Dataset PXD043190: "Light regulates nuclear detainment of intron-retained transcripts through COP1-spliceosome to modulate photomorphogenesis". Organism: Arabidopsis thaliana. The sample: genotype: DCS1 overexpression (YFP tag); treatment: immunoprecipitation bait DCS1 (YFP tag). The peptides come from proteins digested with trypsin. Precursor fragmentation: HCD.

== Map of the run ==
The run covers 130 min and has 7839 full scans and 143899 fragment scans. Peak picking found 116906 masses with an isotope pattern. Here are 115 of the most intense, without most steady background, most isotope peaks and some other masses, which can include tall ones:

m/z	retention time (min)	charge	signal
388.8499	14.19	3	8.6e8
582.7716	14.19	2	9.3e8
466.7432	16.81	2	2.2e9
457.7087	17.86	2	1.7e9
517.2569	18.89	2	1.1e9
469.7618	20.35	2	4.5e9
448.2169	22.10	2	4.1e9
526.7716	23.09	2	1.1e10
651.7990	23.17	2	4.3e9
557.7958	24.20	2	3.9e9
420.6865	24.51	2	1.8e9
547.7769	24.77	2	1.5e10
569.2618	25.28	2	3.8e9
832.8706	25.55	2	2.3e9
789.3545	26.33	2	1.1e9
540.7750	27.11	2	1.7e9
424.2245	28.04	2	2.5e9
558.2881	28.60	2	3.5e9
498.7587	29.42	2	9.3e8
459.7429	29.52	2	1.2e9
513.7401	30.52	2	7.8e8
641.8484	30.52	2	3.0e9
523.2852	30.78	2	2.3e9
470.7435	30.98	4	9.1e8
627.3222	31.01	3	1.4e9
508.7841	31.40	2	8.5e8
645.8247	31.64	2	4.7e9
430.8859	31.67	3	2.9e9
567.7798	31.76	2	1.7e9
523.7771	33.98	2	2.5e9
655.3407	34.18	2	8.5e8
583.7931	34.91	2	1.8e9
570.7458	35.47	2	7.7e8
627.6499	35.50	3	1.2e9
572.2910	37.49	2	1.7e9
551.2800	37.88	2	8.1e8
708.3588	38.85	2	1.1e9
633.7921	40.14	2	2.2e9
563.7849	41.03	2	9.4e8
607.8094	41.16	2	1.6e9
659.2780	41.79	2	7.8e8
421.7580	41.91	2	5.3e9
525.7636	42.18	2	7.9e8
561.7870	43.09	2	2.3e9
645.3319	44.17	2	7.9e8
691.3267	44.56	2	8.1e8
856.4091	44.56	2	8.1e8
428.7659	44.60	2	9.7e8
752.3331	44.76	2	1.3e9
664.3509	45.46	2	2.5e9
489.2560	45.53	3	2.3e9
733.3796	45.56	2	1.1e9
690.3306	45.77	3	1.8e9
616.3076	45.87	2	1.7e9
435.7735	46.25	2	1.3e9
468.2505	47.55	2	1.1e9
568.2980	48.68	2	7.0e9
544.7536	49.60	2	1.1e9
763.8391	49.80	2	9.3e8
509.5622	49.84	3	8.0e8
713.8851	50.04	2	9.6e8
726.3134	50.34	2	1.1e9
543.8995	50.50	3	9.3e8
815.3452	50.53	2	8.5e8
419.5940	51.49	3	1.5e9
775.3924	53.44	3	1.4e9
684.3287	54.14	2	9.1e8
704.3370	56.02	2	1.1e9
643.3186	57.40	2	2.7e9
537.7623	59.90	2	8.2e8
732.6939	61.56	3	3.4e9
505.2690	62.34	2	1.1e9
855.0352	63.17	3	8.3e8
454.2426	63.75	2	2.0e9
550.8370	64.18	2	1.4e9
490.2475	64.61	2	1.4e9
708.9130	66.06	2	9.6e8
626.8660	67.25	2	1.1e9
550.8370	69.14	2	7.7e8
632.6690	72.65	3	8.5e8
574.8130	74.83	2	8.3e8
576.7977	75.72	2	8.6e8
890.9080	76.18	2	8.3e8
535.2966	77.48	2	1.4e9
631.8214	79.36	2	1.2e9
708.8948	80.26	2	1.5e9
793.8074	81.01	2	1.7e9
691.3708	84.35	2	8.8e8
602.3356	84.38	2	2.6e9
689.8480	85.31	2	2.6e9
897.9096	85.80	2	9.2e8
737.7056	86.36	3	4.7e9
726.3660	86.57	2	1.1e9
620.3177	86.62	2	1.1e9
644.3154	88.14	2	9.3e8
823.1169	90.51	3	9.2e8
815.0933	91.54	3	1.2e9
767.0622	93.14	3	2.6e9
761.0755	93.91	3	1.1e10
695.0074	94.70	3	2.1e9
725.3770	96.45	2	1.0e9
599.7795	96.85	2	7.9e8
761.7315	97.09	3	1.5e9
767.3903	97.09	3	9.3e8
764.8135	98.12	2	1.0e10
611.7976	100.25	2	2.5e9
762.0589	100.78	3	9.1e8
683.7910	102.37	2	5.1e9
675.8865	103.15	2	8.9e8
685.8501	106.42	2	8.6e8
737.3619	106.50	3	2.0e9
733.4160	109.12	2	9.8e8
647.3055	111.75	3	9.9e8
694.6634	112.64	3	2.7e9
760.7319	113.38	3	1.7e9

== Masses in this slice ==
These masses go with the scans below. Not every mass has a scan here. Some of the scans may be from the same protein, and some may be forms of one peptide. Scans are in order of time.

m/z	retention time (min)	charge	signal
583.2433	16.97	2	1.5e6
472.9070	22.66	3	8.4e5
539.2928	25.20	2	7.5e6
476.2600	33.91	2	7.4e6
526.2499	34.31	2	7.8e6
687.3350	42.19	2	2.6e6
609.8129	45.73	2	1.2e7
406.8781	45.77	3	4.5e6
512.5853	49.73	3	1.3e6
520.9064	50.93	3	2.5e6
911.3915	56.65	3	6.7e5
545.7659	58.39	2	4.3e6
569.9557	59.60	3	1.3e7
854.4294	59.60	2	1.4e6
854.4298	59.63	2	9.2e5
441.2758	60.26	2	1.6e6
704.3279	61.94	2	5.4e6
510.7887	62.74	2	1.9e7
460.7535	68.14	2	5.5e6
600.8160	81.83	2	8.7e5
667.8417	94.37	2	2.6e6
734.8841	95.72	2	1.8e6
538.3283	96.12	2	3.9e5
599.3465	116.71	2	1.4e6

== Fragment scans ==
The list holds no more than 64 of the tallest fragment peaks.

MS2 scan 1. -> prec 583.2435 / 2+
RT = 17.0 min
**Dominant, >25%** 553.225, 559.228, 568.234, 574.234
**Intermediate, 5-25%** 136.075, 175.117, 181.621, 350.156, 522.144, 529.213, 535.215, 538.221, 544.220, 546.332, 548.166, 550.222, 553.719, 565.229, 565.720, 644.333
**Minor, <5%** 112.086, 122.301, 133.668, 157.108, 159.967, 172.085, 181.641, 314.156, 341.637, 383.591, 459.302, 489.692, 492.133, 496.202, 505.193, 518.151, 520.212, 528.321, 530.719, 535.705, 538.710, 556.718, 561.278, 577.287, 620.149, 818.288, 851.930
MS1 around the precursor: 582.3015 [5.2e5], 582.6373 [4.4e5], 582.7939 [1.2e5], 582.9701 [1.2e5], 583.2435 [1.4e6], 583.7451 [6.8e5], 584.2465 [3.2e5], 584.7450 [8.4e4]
Ion assignments: none made
Best candidate: not identified

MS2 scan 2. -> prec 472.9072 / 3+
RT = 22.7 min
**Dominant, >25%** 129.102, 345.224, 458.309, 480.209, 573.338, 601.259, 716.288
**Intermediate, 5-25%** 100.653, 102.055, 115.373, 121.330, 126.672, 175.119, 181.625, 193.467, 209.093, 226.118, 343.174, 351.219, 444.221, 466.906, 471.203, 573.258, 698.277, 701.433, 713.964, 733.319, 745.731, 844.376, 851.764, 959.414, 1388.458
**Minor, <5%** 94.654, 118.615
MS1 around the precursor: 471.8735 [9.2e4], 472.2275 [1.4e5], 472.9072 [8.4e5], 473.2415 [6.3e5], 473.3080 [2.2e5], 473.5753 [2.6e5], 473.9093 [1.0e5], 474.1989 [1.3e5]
Ion assignments: 175.119 y1 +R, 345.224 y3 +GL, 458.309 y4 +L, 573.338 y5 +D, 701.433 y6 +K, 351.219 y6 2+, 343.174 b3 +RGE, 601.259 b5 +EE, 716.288 b6 +D, 844.376 b7 +K, 959.414 b8 +D, 480.209 b8 2+, 698.277 b6-H2O, 471.203 b8-H2O 2+, 466.906 precursor-H2O 3+, 102.055 imm(E)
Best candidate: RGEEEDKDLGLR 99%

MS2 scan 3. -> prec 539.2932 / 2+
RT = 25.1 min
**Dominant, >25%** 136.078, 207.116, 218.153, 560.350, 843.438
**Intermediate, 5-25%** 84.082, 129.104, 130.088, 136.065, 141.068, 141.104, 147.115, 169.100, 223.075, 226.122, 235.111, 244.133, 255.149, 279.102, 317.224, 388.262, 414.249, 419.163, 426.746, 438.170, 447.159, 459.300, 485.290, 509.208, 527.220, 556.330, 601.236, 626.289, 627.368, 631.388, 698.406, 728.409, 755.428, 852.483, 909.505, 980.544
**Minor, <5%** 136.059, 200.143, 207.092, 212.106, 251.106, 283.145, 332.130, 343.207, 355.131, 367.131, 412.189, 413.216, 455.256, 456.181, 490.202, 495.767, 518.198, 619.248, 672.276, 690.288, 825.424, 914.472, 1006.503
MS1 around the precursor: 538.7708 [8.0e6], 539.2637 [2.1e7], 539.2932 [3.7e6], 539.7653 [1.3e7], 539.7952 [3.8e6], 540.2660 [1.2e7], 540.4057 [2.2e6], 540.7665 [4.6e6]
Ion assignments: 414.249 y4, 485.290 y5 +A, 556.330 y6 +A, 627.368 y7 +A, 698.406 y8 +A, 755.428 y9 +G, 852.483 y10 +P, 426.746 y10 2+, 909.505 y11 +G, 455.256 y11 2+, 980.544 y12 +A, 169.100 b2 +PA, 226.122 b3 +G, 255.149 y2-NH3, 141.104 a2, 212.106 GPG internal, 283.145 AGPG internal
Best candidate: PAGPGAAAAAAPR 99%

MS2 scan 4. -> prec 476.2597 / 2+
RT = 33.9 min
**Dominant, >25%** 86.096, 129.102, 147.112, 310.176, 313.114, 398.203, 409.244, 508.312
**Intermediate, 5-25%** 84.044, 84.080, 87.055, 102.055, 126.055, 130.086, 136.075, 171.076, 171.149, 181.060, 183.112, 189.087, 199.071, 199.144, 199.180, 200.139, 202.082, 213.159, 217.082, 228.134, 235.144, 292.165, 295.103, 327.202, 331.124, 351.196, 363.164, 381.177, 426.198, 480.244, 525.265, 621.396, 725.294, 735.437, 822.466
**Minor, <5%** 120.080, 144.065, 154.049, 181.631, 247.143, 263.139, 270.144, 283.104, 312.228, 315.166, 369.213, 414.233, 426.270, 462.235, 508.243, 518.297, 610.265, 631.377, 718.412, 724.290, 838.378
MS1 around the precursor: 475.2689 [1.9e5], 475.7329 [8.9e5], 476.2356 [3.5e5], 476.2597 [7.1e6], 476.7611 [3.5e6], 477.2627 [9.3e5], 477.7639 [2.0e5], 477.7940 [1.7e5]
Ion assignments: 147.112 y1 +K, 310.176 y2 +Y, 409.244 y3 +V, 508.312 y4 +V, 621.396 y5 +I, 735.437 y6 +N, 822.466 y7 +S, 217.082 b2 +ES, 331.124 b3 +N, 129.102 y1-H2O, 130.086 y1-NH3, 292.165 y2-H2O, 718.412 y6-NH3, 199.071 b2-H2O, 313.114 b3-H2O, 426.198 b4-H2O, 525.265 b5-H2O, 102.055 a1, 189.087 a2, 171.149 VV-CO internal, 199.144 VV internal, 200.139 NI-CO internal, 202.082 SN internal, 213.159 IV internal, 228.134 NI internal, 235.144 VY-CO internal, 263.139 VY internal, 312.228 IVV internal, 315.166 SNI internal, 327.202 NIV internal, 414.233 SNIV internal, 426.270 NIVV internal, 84.044 imm(E-H2O), 84.080 imm(K-NH3), 86.096 imm(L/I), 87.055 imm(N), 136.075 imm(Y)
Best candidate: ESNIVVYK 99%

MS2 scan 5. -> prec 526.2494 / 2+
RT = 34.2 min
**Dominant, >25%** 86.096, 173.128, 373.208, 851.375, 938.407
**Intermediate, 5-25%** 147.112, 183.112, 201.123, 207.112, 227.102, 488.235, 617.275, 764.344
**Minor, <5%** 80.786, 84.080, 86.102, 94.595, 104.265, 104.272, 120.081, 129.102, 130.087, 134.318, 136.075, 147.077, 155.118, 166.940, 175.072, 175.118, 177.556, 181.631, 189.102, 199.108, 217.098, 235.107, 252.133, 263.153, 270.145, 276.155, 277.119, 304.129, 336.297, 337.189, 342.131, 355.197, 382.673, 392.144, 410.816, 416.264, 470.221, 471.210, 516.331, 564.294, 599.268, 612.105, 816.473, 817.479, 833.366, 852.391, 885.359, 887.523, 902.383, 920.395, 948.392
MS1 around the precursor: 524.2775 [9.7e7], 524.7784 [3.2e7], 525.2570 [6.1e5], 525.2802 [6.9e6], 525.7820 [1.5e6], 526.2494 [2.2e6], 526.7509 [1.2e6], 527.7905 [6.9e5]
Ion assignments: 147.112 y1 +K, 276.155 y2 +E, 373.208 y3 +P, 488.235 y4 +D, 617.275 y5 +E, 764.344 y6 +F, 382.673 y6 2+, 851.375 y7 +S, 938.407 y8 +S, 201.123 b2 +IS, 129.102 y1-H2O, 130.087 y1-NH3, 355.197 y3-H2O, 470.221 y4-H2O, 471.210 y4-NH3, 599.268 y5-H2O, 833.366 y7-H2O, 920.395 y8-H2O, 183.112 b2-H2O, 270.145 b3-H2O, 173.128 a2, 147.077 SS-CO internal, 175.072 SS internal, 199.108 PE-CO internal, 207.112 SF-CO internal, 217.098 SF-H2O internal, 227.102 PE internal, 235.107 SF internal, 277.119 FE internal, 342.131 EDP internal, 392.144 FED internal, 84.080 imm(K-NH3), 86.096 imm(L/I), 120.081 imm(F)
Best candidate: ISSFEDPEK 99%

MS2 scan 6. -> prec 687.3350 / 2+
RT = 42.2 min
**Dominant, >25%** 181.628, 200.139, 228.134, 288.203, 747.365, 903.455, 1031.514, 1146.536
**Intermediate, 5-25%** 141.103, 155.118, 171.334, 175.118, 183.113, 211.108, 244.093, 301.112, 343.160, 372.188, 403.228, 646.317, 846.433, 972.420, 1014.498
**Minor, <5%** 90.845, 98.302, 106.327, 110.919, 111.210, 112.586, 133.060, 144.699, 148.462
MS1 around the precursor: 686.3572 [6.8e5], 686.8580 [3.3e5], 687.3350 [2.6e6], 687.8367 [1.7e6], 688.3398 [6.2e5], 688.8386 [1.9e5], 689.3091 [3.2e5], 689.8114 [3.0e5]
Ion assignments: 175.118 y1 +R, 288.203 y2 +I, 403.228 y3 +D, 646.317 y5 +NE, 747.365 y6 +T, 846.433 y7 +V, 903.455 y8 +G, 1031.514 y9 +Q, 1146.536 y10 +D, 228.134 b2 +NL, 343.160 b3 +D, 211.108 b2-NH3, 200.139 a2, 244.093 DQ internal, 301.112 DQG internal, 372.188 GVTN internal
Best candidate: NLDQGVTNEDIR 99%

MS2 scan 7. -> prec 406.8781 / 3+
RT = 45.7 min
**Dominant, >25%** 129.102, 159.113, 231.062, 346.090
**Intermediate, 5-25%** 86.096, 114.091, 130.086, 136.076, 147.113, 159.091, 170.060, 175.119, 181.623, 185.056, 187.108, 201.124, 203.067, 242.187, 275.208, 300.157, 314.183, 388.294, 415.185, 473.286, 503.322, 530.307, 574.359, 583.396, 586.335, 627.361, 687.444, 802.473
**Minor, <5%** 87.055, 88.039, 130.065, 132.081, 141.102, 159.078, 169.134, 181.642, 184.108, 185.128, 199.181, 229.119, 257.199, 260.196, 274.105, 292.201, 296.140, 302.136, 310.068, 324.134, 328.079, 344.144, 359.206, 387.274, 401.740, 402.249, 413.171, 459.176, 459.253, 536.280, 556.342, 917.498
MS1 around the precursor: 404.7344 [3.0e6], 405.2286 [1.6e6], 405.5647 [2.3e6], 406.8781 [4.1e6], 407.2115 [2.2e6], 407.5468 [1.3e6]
Ion assignments: 147.113 y1 +K, 275.208 y2 +K, 388.294 y3 +L, 503.322 y4 +D, 574.359 y5 +A, 687.444 y6 +L, 802.473 y7 +D, 401.740 y7 2+, 917.498 y8 +D, 459.253 y8 2+, 187.108 b2 +SV, 302.136 b3 +D, 129.102 y1-H2O, 130.086 y1-NH3, 257.199 y2-H2O, 556.342 y5-H2O, 159.113 a2, 185.128 LA internal, 201.124 DL-CO internal, 203.067 DD-CO internal, 229.119 DL internal, 231.062 DD internal, 242.187 LK internal, 300.157 DLA internal, 344.144 DDL internal, 346.090 DDD internal, 415.185 DDLA internal, 459.176 DDDL internal, 86.096 imm(L/I), 88.039 imm(D)
Best candidate: SVDDDLADLKK 99%

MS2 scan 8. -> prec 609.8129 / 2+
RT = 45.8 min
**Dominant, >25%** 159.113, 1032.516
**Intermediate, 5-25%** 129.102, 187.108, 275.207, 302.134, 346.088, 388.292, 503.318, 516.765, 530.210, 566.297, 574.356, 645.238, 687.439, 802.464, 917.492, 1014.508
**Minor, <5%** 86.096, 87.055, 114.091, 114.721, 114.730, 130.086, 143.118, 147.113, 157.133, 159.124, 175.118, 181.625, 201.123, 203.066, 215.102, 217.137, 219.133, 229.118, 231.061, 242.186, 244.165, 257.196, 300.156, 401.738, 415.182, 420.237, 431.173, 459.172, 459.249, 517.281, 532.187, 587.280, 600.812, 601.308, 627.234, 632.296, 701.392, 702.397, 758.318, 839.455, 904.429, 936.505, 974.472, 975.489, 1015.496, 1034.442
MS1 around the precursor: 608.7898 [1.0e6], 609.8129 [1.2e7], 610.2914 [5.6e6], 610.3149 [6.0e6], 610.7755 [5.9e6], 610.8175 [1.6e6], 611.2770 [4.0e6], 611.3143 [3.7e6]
The same neutral mass as scan 7, in a different charge state and at about the same time. Recurring here: scan 7's y3, y4, y5, y6, y7, y7 2+, y8 and y8 2+.
Ion assignments: 147.113 y1 +K, 275.207 y2 +K, 388.292 y3 +L, 503.318 y4 +D, 574.356 y5 +A, 687.439 y6 +L, 802.464 y7 +D, 401.738 y7 2+, 917.492 y8 +D, 459.249 y8 2+, 1032.516 y9 +D, 516.765 y9 2+, 566.297 y10 2+ +V, 187.108 b2 +SV, 302.134 b3 +D, 532.187 b5 +DD, 129.102 y1-H2O, 130.086 y1-NH3, 257.196 y2-H2O, 1014.508 y9-H2O, 1015.496 y9-NH3, 159.113 a2, 600.812 precursor-H2O 2+, 201.123 DL-CO internal, 203.066 DD-CO internal, 215.102 VD internal, 229.118 DL internal, 231.061 DD internal, 242.186 LK internal, 300.156 DLA internal, 346.088 DDD internal, 415.182 DDLA internal, 459.172 DDDL internal, 86.096 imm(L/I), 601.308 precursor-H2O 2+ isotope
Best candidate: SVDDDLADLKK 99%

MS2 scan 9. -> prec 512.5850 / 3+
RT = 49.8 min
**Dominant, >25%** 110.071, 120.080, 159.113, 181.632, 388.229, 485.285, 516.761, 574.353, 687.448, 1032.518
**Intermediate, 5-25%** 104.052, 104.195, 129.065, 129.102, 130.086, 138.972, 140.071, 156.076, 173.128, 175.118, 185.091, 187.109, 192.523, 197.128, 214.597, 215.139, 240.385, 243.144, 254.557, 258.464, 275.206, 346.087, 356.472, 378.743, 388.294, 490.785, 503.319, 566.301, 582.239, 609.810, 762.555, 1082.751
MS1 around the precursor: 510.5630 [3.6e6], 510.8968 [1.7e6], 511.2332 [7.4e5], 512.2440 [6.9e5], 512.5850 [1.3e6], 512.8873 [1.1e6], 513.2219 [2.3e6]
Against scan 7, the neutral mass is about 317.12 Da heavier. The peaks in common include scan 7's y2, y3, y4, y5 and y6.
Ion assignments: 275.206 y2 +KK, 388.294 y3 +L, 503.319 y4 +D, 574.353 y5 +A, 687.448 y6 +L, 1032.518 y9 +DDD, 516.761 y9 2+, 566.301 y10 2+ +V, 609.810 y11 2+ +S, 129.102 y1-H2O, 130.086 y1-NH3, 346.087 DDD internal
Best candidate: ETSSVDDDLADLKK 99%

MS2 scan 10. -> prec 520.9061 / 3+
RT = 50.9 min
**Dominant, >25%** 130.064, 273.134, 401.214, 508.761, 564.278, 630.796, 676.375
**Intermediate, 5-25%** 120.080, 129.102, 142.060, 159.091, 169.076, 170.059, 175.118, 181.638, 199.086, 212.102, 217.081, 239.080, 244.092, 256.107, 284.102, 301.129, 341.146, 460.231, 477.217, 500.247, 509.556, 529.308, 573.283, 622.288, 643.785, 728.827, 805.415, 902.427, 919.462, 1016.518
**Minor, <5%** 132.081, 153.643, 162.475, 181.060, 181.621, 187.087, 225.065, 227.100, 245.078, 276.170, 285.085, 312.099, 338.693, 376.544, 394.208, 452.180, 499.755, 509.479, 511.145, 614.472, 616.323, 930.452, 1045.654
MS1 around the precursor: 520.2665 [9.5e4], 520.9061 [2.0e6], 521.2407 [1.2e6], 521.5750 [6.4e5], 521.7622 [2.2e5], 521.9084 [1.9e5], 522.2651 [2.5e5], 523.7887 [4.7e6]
Ion assignments: 175.118 y1 +R, 401.214 y3 +PE, 529.308 y4 +K, 676.375 y5 +F, 338.693 y5 2+, 805.415 y6 +E, 919.462 y7 +N, 460.231 y7 2+, 1016.518 y8 +P, 508.761 y8 2+, 573.283 y9 2+ +E, 630.796 y10 2+ +D, 301.129 b2 +NW, 394.208 y6-H2O 2+, 902.427 y7-NH3, 499.755 y8-H2O 2+, 500.247 y8-NH3 2+, 564.278 y9-H2O 2+, 622.288 y10-NH3 2+, 284.102 b2-NH3, 273.134 a2, 212.102 PN internal, 217.081 DE-CO internal, 227.100 EP internal, 244.092 NE internal, 245.078 DE internal, 276.170 FK internal, 341.146 EPN internal, 120.080 imm(F), 159.091 imm(W)
Best candidate: NWDEPNEFKPER 99%

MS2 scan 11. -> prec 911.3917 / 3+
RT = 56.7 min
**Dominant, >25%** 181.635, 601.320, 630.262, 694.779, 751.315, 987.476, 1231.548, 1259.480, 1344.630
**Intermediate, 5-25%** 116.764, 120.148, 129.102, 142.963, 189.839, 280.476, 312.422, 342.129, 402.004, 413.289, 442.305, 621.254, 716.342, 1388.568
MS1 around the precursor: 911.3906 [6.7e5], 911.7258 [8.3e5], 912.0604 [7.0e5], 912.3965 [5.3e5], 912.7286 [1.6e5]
Ion assignments: 601.320 y5, 716.342 y6 +D, 987.476 y9 +GDV, 1231.548 y11 +DE, 1344.630 y12 +I, 630.262 b10 2+, 1388.568 b11 +E, 694.779 b11 2+, 751.315 b12 2+ +I, 129.102 y1-H2O, 621.254 b10-H2O 2+, 342.129 DPE internal
Best candidate: EKQNRDDEEDEIDEGDVDPEDLK 90%

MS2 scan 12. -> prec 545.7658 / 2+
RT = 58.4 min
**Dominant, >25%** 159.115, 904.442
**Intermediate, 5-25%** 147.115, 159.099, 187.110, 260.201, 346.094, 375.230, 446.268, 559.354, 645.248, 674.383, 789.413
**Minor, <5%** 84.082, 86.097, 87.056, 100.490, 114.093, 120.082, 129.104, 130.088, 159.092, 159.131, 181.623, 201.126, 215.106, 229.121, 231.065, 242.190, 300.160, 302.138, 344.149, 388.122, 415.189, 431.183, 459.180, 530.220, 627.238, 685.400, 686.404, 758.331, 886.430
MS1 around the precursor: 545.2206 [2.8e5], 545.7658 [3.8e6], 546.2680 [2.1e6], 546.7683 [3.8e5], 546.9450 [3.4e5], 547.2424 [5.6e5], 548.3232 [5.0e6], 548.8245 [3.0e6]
Relative to scan 8, the neutral mass is about 128.09 Da lighter. The peaks in common include that scan's b2, b3 and y1. Moved by the same mass: scan 8's y3 to 260.201 (y2 here), y4 to 375.230 (y3 here), y5 to 446.268 (y4 here), y6 to 559.354 (y5 here), y7 to 674.383 (y6 here).
Ion assignments: 147.115 y1 +K, 260.201 y2 +L, 375.230 y3 +D, 446.268 y4 +A, 559.354 y5 +L, 674.383 y6 +D, 789.413 y7 +D, 904.442 y8 +D, 187.110 b2 +SV, 302.138 b3 +D, 129.104 y1-H2O, 130.088 y1-NH3, 242.190 y2-H2O, 886.430 y8-H2O, 159.115 a2, 201.126 DL-CO internal, 215.106 VD internal, 229.121 DL internal, 231.065 DD internal, 300.160 DLA internal, 344.149 DDL internal, 346.094 DDD internal, 415.189 DDLA internal, 459.180 DDDL internal, 84.082 imm(K-NH3), 86.097 imm(L/I)
Best candidate: SVDDDLADLK 99%

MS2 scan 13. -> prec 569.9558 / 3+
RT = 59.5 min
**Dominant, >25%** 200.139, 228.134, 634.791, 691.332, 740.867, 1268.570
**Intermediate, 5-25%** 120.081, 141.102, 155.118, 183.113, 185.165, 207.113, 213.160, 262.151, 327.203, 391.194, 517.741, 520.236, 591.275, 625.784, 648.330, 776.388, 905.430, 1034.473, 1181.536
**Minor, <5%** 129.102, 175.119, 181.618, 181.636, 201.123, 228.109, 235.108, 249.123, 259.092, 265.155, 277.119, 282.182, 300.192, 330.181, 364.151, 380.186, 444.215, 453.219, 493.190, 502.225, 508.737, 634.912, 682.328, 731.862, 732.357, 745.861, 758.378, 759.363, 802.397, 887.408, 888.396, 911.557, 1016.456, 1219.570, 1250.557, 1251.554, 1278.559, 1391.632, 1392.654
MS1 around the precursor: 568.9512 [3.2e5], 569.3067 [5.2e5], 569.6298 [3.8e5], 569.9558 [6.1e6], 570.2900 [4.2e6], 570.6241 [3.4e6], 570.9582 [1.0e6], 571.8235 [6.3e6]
Ion assignments: 175.119 y1 +R, 262.151 y2 +S, 391.194 y3 +E, 520.236 y4 +E, 648.330 y5 +K, 776.388 y6 +Q, 905.430 y7 +E, 453.219 y7 2+, 1034.473 y8 +E, 517.741 y8 2+, 1181.536 y9 +F, 591.275 y9 2+, 1268.570 y10 +S, 634.791 y10 2+, 691.332 y11 2+ +I, 740.867 y12 2+ +V, 228.134 b2 +NI, 327.203 b3 +V, 502.225 y4-H2O, 758.378 y6-H2O, 759.363 y6-NH3, 380.186 y6-NH3 2+, 444.215 y7-H2O 2+, 1016.456 y8-H2O, 508.737 y8-H2O 2+, 1250.557 y10-H2O, 1251.554 y10-NH3, 625.784 y10-H2O 2+, 682.328 y11-H2O 2+, 731.862 y12-H2O 2+, 732.357 y12-NH3 2+, 200.139 a2, 183.113 IS-H2O internal, 185.165 IV-CO internal, 201.123 IS internal, 207.113 SF-CO internal, 213.160 IV internal, 235.108 SF internal, 249.123 FE-CO internal, 259.092 EE internal, 277.119 FE internal, 282.182 VIS-H2O internal, 300.192 VIS internal, 364.151 SFE internal, 493.190 SFEE internal, 120.081 imm(F)
Best candidate: NIVISFEEQKEESR 99%

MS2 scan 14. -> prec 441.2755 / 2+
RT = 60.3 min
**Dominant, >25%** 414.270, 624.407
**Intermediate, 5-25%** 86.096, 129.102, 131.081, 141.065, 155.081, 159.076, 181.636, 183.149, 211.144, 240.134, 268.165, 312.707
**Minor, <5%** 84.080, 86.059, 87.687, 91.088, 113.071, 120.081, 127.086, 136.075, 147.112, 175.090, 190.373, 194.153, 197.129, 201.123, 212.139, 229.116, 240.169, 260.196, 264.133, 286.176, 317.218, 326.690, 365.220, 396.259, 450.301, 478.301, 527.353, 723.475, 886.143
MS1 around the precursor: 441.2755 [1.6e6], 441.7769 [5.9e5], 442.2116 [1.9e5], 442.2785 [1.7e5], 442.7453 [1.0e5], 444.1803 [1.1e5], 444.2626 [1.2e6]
Ion assignments: 147.112 y1 +K, 260.196 y2 +I, 317.218 y3 +G, 414.270 y4 +P, 527.353 y5 +I, 624.407 y6 +P, 312.707 y6 2+, 723.475 y7 +V, 159.076 b2 +GT, 129.102 y1-H2O, 396.259 y4-H2O, 141.065 b2-H2O, 240.134 b3-H2O, 131.081 a2, 127.086 PG-CO internal, 155.081 PG internal, 183.149 PI-CO internal, 197.129 VP internal, 201.123 TV internal, 211.144 PI internal, 268.165 IPG internal, 365.220 PIPG internal, 478.301 PIPGI internal, 84.080 imm(K-NH3), 86.096 imm(L/I)
Best candidate: GTVPIPGIK 99%

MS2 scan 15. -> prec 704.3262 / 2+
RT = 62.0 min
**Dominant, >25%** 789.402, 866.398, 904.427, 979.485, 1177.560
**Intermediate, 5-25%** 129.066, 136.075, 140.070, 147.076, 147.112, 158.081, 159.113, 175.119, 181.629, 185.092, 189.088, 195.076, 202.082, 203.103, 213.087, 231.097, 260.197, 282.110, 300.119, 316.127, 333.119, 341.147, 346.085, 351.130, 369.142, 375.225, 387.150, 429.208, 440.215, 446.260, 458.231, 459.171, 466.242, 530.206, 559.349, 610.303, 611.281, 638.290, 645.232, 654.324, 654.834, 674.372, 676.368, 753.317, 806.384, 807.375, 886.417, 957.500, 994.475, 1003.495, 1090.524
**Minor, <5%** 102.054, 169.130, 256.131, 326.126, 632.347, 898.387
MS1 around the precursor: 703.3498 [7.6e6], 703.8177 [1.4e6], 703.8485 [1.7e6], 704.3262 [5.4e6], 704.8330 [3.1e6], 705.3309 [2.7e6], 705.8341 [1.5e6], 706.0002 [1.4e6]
Compared with scan 9, the neutral mass is about 128.10 Da lighter. Moved by the same mass: that scan's y2 to 147.112 (y1 here), y3 to 260.197 (y2 here), y4 to 375.225 (y3 here), y5 to 446.260 (y4 here), y6 to 559.349 (y5 here).
Ion assignments: 147.112 y1 +K, 260.197 y2 +L, 375.225 y3 +D, 446.260 y4 +A, 559.349 y5 +L, 674.372 y6 +D, 789.402 y7 +D, 904.427 y8 +D, 1003.495 y9 +V, 1090.524 y10 +S, 1177.560 y11 +S, 231.097 b2 +ET, 886.417 y8-H2O, 213.087 b2-H2O, 300.119 b3-H2O, 387.150 b4-H2O, 102.054 a1, 203.103 a2, 189.088 TS internal, 459.171 DDDL internal
Best candidate: ETSSVDDDLADLK 99%

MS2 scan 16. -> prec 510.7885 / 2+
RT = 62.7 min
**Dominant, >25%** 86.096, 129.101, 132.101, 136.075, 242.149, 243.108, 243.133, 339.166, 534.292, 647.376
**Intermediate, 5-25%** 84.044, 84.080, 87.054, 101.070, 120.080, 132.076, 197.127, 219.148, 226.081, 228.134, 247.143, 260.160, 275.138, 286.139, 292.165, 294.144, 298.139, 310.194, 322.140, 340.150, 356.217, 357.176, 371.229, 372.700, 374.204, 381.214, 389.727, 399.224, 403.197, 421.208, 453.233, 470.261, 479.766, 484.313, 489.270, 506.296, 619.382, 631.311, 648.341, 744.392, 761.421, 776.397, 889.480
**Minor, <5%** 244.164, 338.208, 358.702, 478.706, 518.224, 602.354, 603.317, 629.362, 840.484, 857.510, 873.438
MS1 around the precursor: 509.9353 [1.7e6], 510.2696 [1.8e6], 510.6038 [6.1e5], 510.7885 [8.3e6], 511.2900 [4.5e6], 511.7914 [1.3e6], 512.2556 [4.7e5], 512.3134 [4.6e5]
Ion assignments: 132.101 y1 +L, 260.160 y2 +Q, 374.204 y3 +N, 857.510 y7, 292.165 b2 +YK, 421.208 b3 +E, 534.292 b4 +L, 647.376 b5 +I, 761.421 b6 +N, 381.214 b6 2+, 889.480 b7 +Q, 242.149 y2-H2O, 243.133 y2-NH3, 357.176 y3-NH3, 470.261 y4-NH3, 840.484 y7-NH3, 275.138 b2-NH3, 403.197 b3-H2O, 629.362 b5-H2O, 744.392 b6-NH3, 372.700 b6-NH3 2+, 506.296 a4, 619.382 a5, 228.134 IN internal, 243.108 NQ internal, 338.208 ELI-H2O internal, 356.217 ELI internal, 371.229 KEL internal, 484.313 KELI internal, 84.044 imm(E-H2O), 84.080 imm(K-NH3), 86.096 imm(L/I), 87.054 imm(N), 101.070 imm(Q), 136.075 imm(Y)
Best candidate: YKELINQL 99%

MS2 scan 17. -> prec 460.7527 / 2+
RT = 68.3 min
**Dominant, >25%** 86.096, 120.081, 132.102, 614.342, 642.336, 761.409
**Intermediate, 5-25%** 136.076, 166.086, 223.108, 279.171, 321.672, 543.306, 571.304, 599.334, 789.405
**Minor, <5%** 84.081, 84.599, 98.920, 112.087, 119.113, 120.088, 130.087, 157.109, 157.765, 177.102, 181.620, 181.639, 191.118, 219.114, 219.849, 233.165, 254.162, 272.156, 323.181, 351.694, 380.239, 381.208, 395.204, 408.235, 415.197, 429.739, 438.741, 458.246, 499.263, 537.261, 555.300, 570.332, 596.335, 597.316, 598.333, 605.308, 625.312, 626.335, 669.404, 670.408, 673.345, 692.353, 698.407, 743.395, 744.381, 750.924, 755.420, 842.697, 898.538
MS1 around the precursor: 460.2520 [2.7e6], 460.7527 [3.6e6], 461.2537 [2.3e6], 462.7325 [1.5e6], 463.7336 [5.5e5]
Ion assignments: 132.102 y1 +L, 279.171 y2 +F, 254.162 b2 +RP, 408.235 b4 +PG, 571.304 b5 +Y, 642.336 b6 +A, 321.672 b6 2+, 789.405 b7 +F, 395.204 b7 2+, 625.312 b6-NH3, 380.239 a4, 543.306 a5, 614.342 a6, 761.409 a7, 191.118 AF-CO internal, 219.114 AF internal, 415.197 PPGY internal, 86.096 imm(L/I), 112.087 imm(R-NH3), 120.081 imm(F), 136.076 imm(Y)
Best candidate: RPPGYAFL 95%

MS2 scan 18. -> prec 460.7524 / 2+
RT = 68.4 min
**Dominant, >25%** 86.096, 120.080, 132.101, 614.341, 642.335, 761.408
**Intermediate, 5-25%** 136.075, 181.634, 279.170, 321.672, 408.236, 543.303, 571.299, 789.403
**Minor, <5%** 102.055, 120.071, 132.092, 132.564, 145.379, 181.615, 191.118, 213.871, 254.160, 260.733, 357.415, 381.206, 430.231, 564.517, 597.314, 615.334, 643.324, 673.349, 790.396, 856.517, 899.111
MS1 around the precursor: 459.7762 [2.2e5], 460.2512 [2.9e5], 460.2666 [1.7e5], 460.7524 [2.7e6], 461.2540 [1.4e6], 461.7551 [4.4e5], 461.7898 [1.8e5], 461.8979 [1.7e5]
The same precursor as scan 17 and at about the same time. Shared peaks include scan 17's b2, b4, b5, b6, b6 2+, b7, y1 and y2.
Ion assignments: 132.101 y1 +L, 279.170 y2 +F, 254.160 b2 +RP, 408.236 b4 +PG, 571.299 b5 +Y, 642.335 b6 +A, 321.672 b6 2+, 789.403 b7 +F, 543.303 a5, 614.341 a6, 761.408 a7, 86.096 imm(L/I), 120.080 imm(F), 136.075 imm(Y)
Best candidate: RPPGYAFL 98%

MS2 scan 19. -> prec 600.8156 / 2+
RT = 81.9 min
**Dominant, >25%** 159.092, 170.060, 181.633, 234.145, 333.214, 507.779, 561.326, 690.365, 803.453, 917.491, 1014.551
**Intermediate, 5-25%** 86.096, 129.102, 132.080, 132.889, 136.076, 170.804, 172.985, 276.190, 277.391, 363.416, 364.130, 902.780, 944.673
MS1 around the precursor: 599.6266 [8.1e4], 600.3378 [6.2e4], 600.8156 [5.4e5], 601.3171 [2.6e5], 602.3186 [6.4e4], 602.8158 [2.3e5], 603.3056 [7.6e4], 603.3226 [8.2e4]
Ion assignments: 234.145 y2 +SK, 333.214 y3 +V, 561.326 y5 +VE, 690.365 y6 +E, 803.453 y7 +L, 917.491 y8 +N, 1014.551 y9 +P, 507.779 y9 2+, 129.102 y1-H2O, 86.096 imm(L/I), 159.092 imm(W)
Best candidate: WPNLEVEVSK 99%

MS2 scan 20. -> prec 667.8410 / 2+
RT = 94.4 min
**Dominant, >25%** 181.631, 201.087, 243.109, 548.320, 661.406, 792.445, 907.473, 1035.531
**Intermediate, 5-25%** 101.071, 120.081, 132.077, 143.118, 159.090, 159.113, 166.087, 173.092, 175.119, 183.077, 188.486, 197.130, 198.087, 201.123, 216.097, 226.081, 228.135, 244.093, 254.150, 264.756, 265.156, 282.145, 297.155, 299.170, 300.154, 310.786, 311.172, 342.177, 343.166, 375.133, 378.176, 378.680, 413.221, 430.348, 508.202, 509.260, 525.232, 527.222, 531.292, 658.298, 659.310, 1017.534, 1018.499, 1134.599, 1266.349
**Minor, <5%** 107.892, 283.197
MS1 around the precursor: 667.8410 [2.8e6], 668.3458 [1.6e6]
Ion assignments: 175.119 y1 +R, 548.320 y4 +PYL, 661.406 y5 +L, 792.445 y6 +M, 907.473 y7 +D, 1035.531 y8 +Q, 1134.599 y9 +V, 201.087 b2 +EA, 300.154 b3 +V, 531.292 y4-NH3, 1018.499 y8-NH3, 509.260 y8-H2O 2+, 183.077 b2-H2O, 282.145 b3-H2O, 525.232 b5-H2O, 173.092 a2, 216.097 QD-CO internal, 228.135 VQ internal, 244.093 QD internal, 299.170 AVQ internal, 375.133 QDM internal, 101.071 imm(Q)
Best candidate: EAVQDMLPYLR 99%

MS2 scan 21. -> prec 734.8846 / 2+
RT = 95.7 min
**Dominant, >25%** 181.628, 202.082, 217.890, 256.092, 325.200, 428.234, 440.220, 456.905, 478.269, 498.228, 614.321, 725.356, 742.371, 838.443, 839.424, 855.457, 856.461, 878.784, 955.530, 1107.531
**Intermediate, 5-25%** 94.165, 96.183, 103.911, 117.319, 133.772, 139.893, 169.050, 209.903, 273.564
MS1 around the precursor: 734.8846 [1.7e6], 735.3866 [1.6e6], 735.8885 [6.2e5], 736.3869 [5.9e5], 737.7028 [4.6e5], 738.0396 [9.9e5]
Ion assignments: 856.461 y7, 955.530 y8 +V, 478.269 y8 2+, 742.371 b6, 855.457 b7 +L, 428.234 b7 2+, 838.443 y7-H2O
Best candidate: NGWRVELSHKDK 90%

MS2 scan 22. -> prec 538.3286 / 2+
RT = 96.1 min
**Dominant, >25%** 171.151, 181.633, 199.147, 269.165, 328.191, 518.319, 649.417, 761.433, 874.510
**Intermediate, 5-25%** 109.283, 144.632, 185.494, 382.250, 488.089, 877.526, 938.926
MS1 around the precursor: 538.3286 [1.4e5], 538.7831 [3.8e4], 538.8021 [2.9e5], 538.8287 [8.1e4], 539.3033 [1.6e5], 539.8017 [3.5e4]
Ion assignments: 269.165 y2 +HL, 382.250 y3 +I, 649.417 y6 +PAV, 877.526 y8 +EV, 199.147 b2 +VV, 328.191 b3 +E, 171.151 a2, 518.319 PAVIH internal
Best candidate: VVEVPAVIHL 90%

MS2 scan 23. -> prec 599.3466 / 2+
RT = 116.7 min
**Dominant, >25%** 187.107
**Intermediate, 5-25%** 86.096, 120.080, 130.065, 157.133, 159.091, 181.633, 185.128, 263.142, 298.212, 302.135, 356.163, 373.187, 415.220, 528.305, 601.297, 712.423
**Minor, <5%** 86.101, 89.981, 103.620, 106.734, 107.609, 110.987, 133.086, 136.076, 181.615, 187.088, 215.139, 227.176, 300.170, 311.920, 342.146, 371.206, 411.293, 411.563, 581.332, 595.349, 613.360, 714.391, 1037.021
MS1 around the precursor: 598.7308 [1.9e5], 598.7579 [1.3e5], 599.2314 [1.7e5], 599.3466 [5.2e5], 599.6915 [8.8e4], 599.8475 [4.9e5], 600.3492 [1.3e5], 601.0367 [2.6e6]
Ion assignments: none made
Best candidate: not identified

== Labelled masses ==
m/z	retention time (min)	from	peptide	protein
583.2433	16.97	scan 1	unlabelled	-
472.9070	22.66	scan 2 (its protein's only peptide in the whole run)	RGEEEDKDLGLR	NDT2 (rests on one peptide)
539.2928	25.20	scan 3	PAGPGAAAAAAPR	RPS26B
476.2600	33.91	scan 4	ESNIVVYK	At4g08520
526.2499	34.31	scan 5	ISSFEDPEK	VIPP1
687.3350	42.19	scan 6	NLDQGVTNEDIR	ALY4 (or a close relative)
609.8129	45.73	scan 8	SVDDDLADLKK	VIPP1
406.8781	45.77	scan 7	SVDDDLADLKK	VIPP1
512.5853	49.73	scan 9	ETSSVDDDLADLKK	VIPP1
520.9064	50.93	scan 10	NWDEPNEFKPER	CYP706A1
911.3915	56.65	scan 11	EKQNRDDEEDEIDEGDVDPEDLK	Y3IP1
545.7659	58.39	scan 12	SVDDDLADLK	VIPP1
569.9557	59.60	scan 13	NIVISFEEQKEESR	rps15
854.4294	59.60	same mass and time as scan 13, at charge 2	NIVISFEEQKEESR	rps15
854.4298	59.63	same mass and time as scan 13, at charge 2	NIVISFEEQKEESR	rps15
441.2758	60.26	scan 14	GTVPIPGIK	PLR1
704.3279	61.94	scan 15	ETSSVDDDLADLK	VIPP1
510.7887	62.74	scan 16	YKELINQL	rps15
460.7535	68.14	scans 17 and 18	RPPGYAFL	RSZ21 (or a close relative)
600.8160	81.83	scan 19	WPNLEVEVSK	Y3IP1
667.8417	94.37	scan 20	EAVQDMLPYLR	COP9 signalosome complex subunit 3 (A0A7G2FEI6)
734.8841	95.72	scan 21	NGWRVELSHKDK	RSZ21
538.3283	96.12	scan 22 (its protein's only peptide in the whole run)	VVEVPAVIHL	Trafficking protein particle complex subunit 13 (A0A654F2Y3) (rests on one peptide)
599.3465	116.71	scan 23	unlabelled	-

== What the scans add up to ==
- Scans 5, 7, 8, 9, 12 and 15: 5 peptides of Membrane-associated protein VIPP1, chloroplastic (VIPP1, O80796). These scans cover residues 90-98 and 272-285 of its 330 residues.
- Scans 11 and 19: 2 peptides of Ycf3-interacting protein 1, chloroplastic (Y3IP1, Q9LU01). These scans cover residues 86-108 and 191-200 of its 280 residues.
- Scans 13 and 16: 2 peptides of Small ribosomal subunit protein uS15c (rps15, P56805). These scans cover residues 4-17 and 73-80 of its 88 residues.
- Scans 17, 18 and 21: 2 peptides of Serine/arginine-rich splicing factor RSZ21 (RSZ21, O81127). These scans cover residues 36-43 and 62-73 of its 187 residues. 1 of the peptides could also come from a close relative.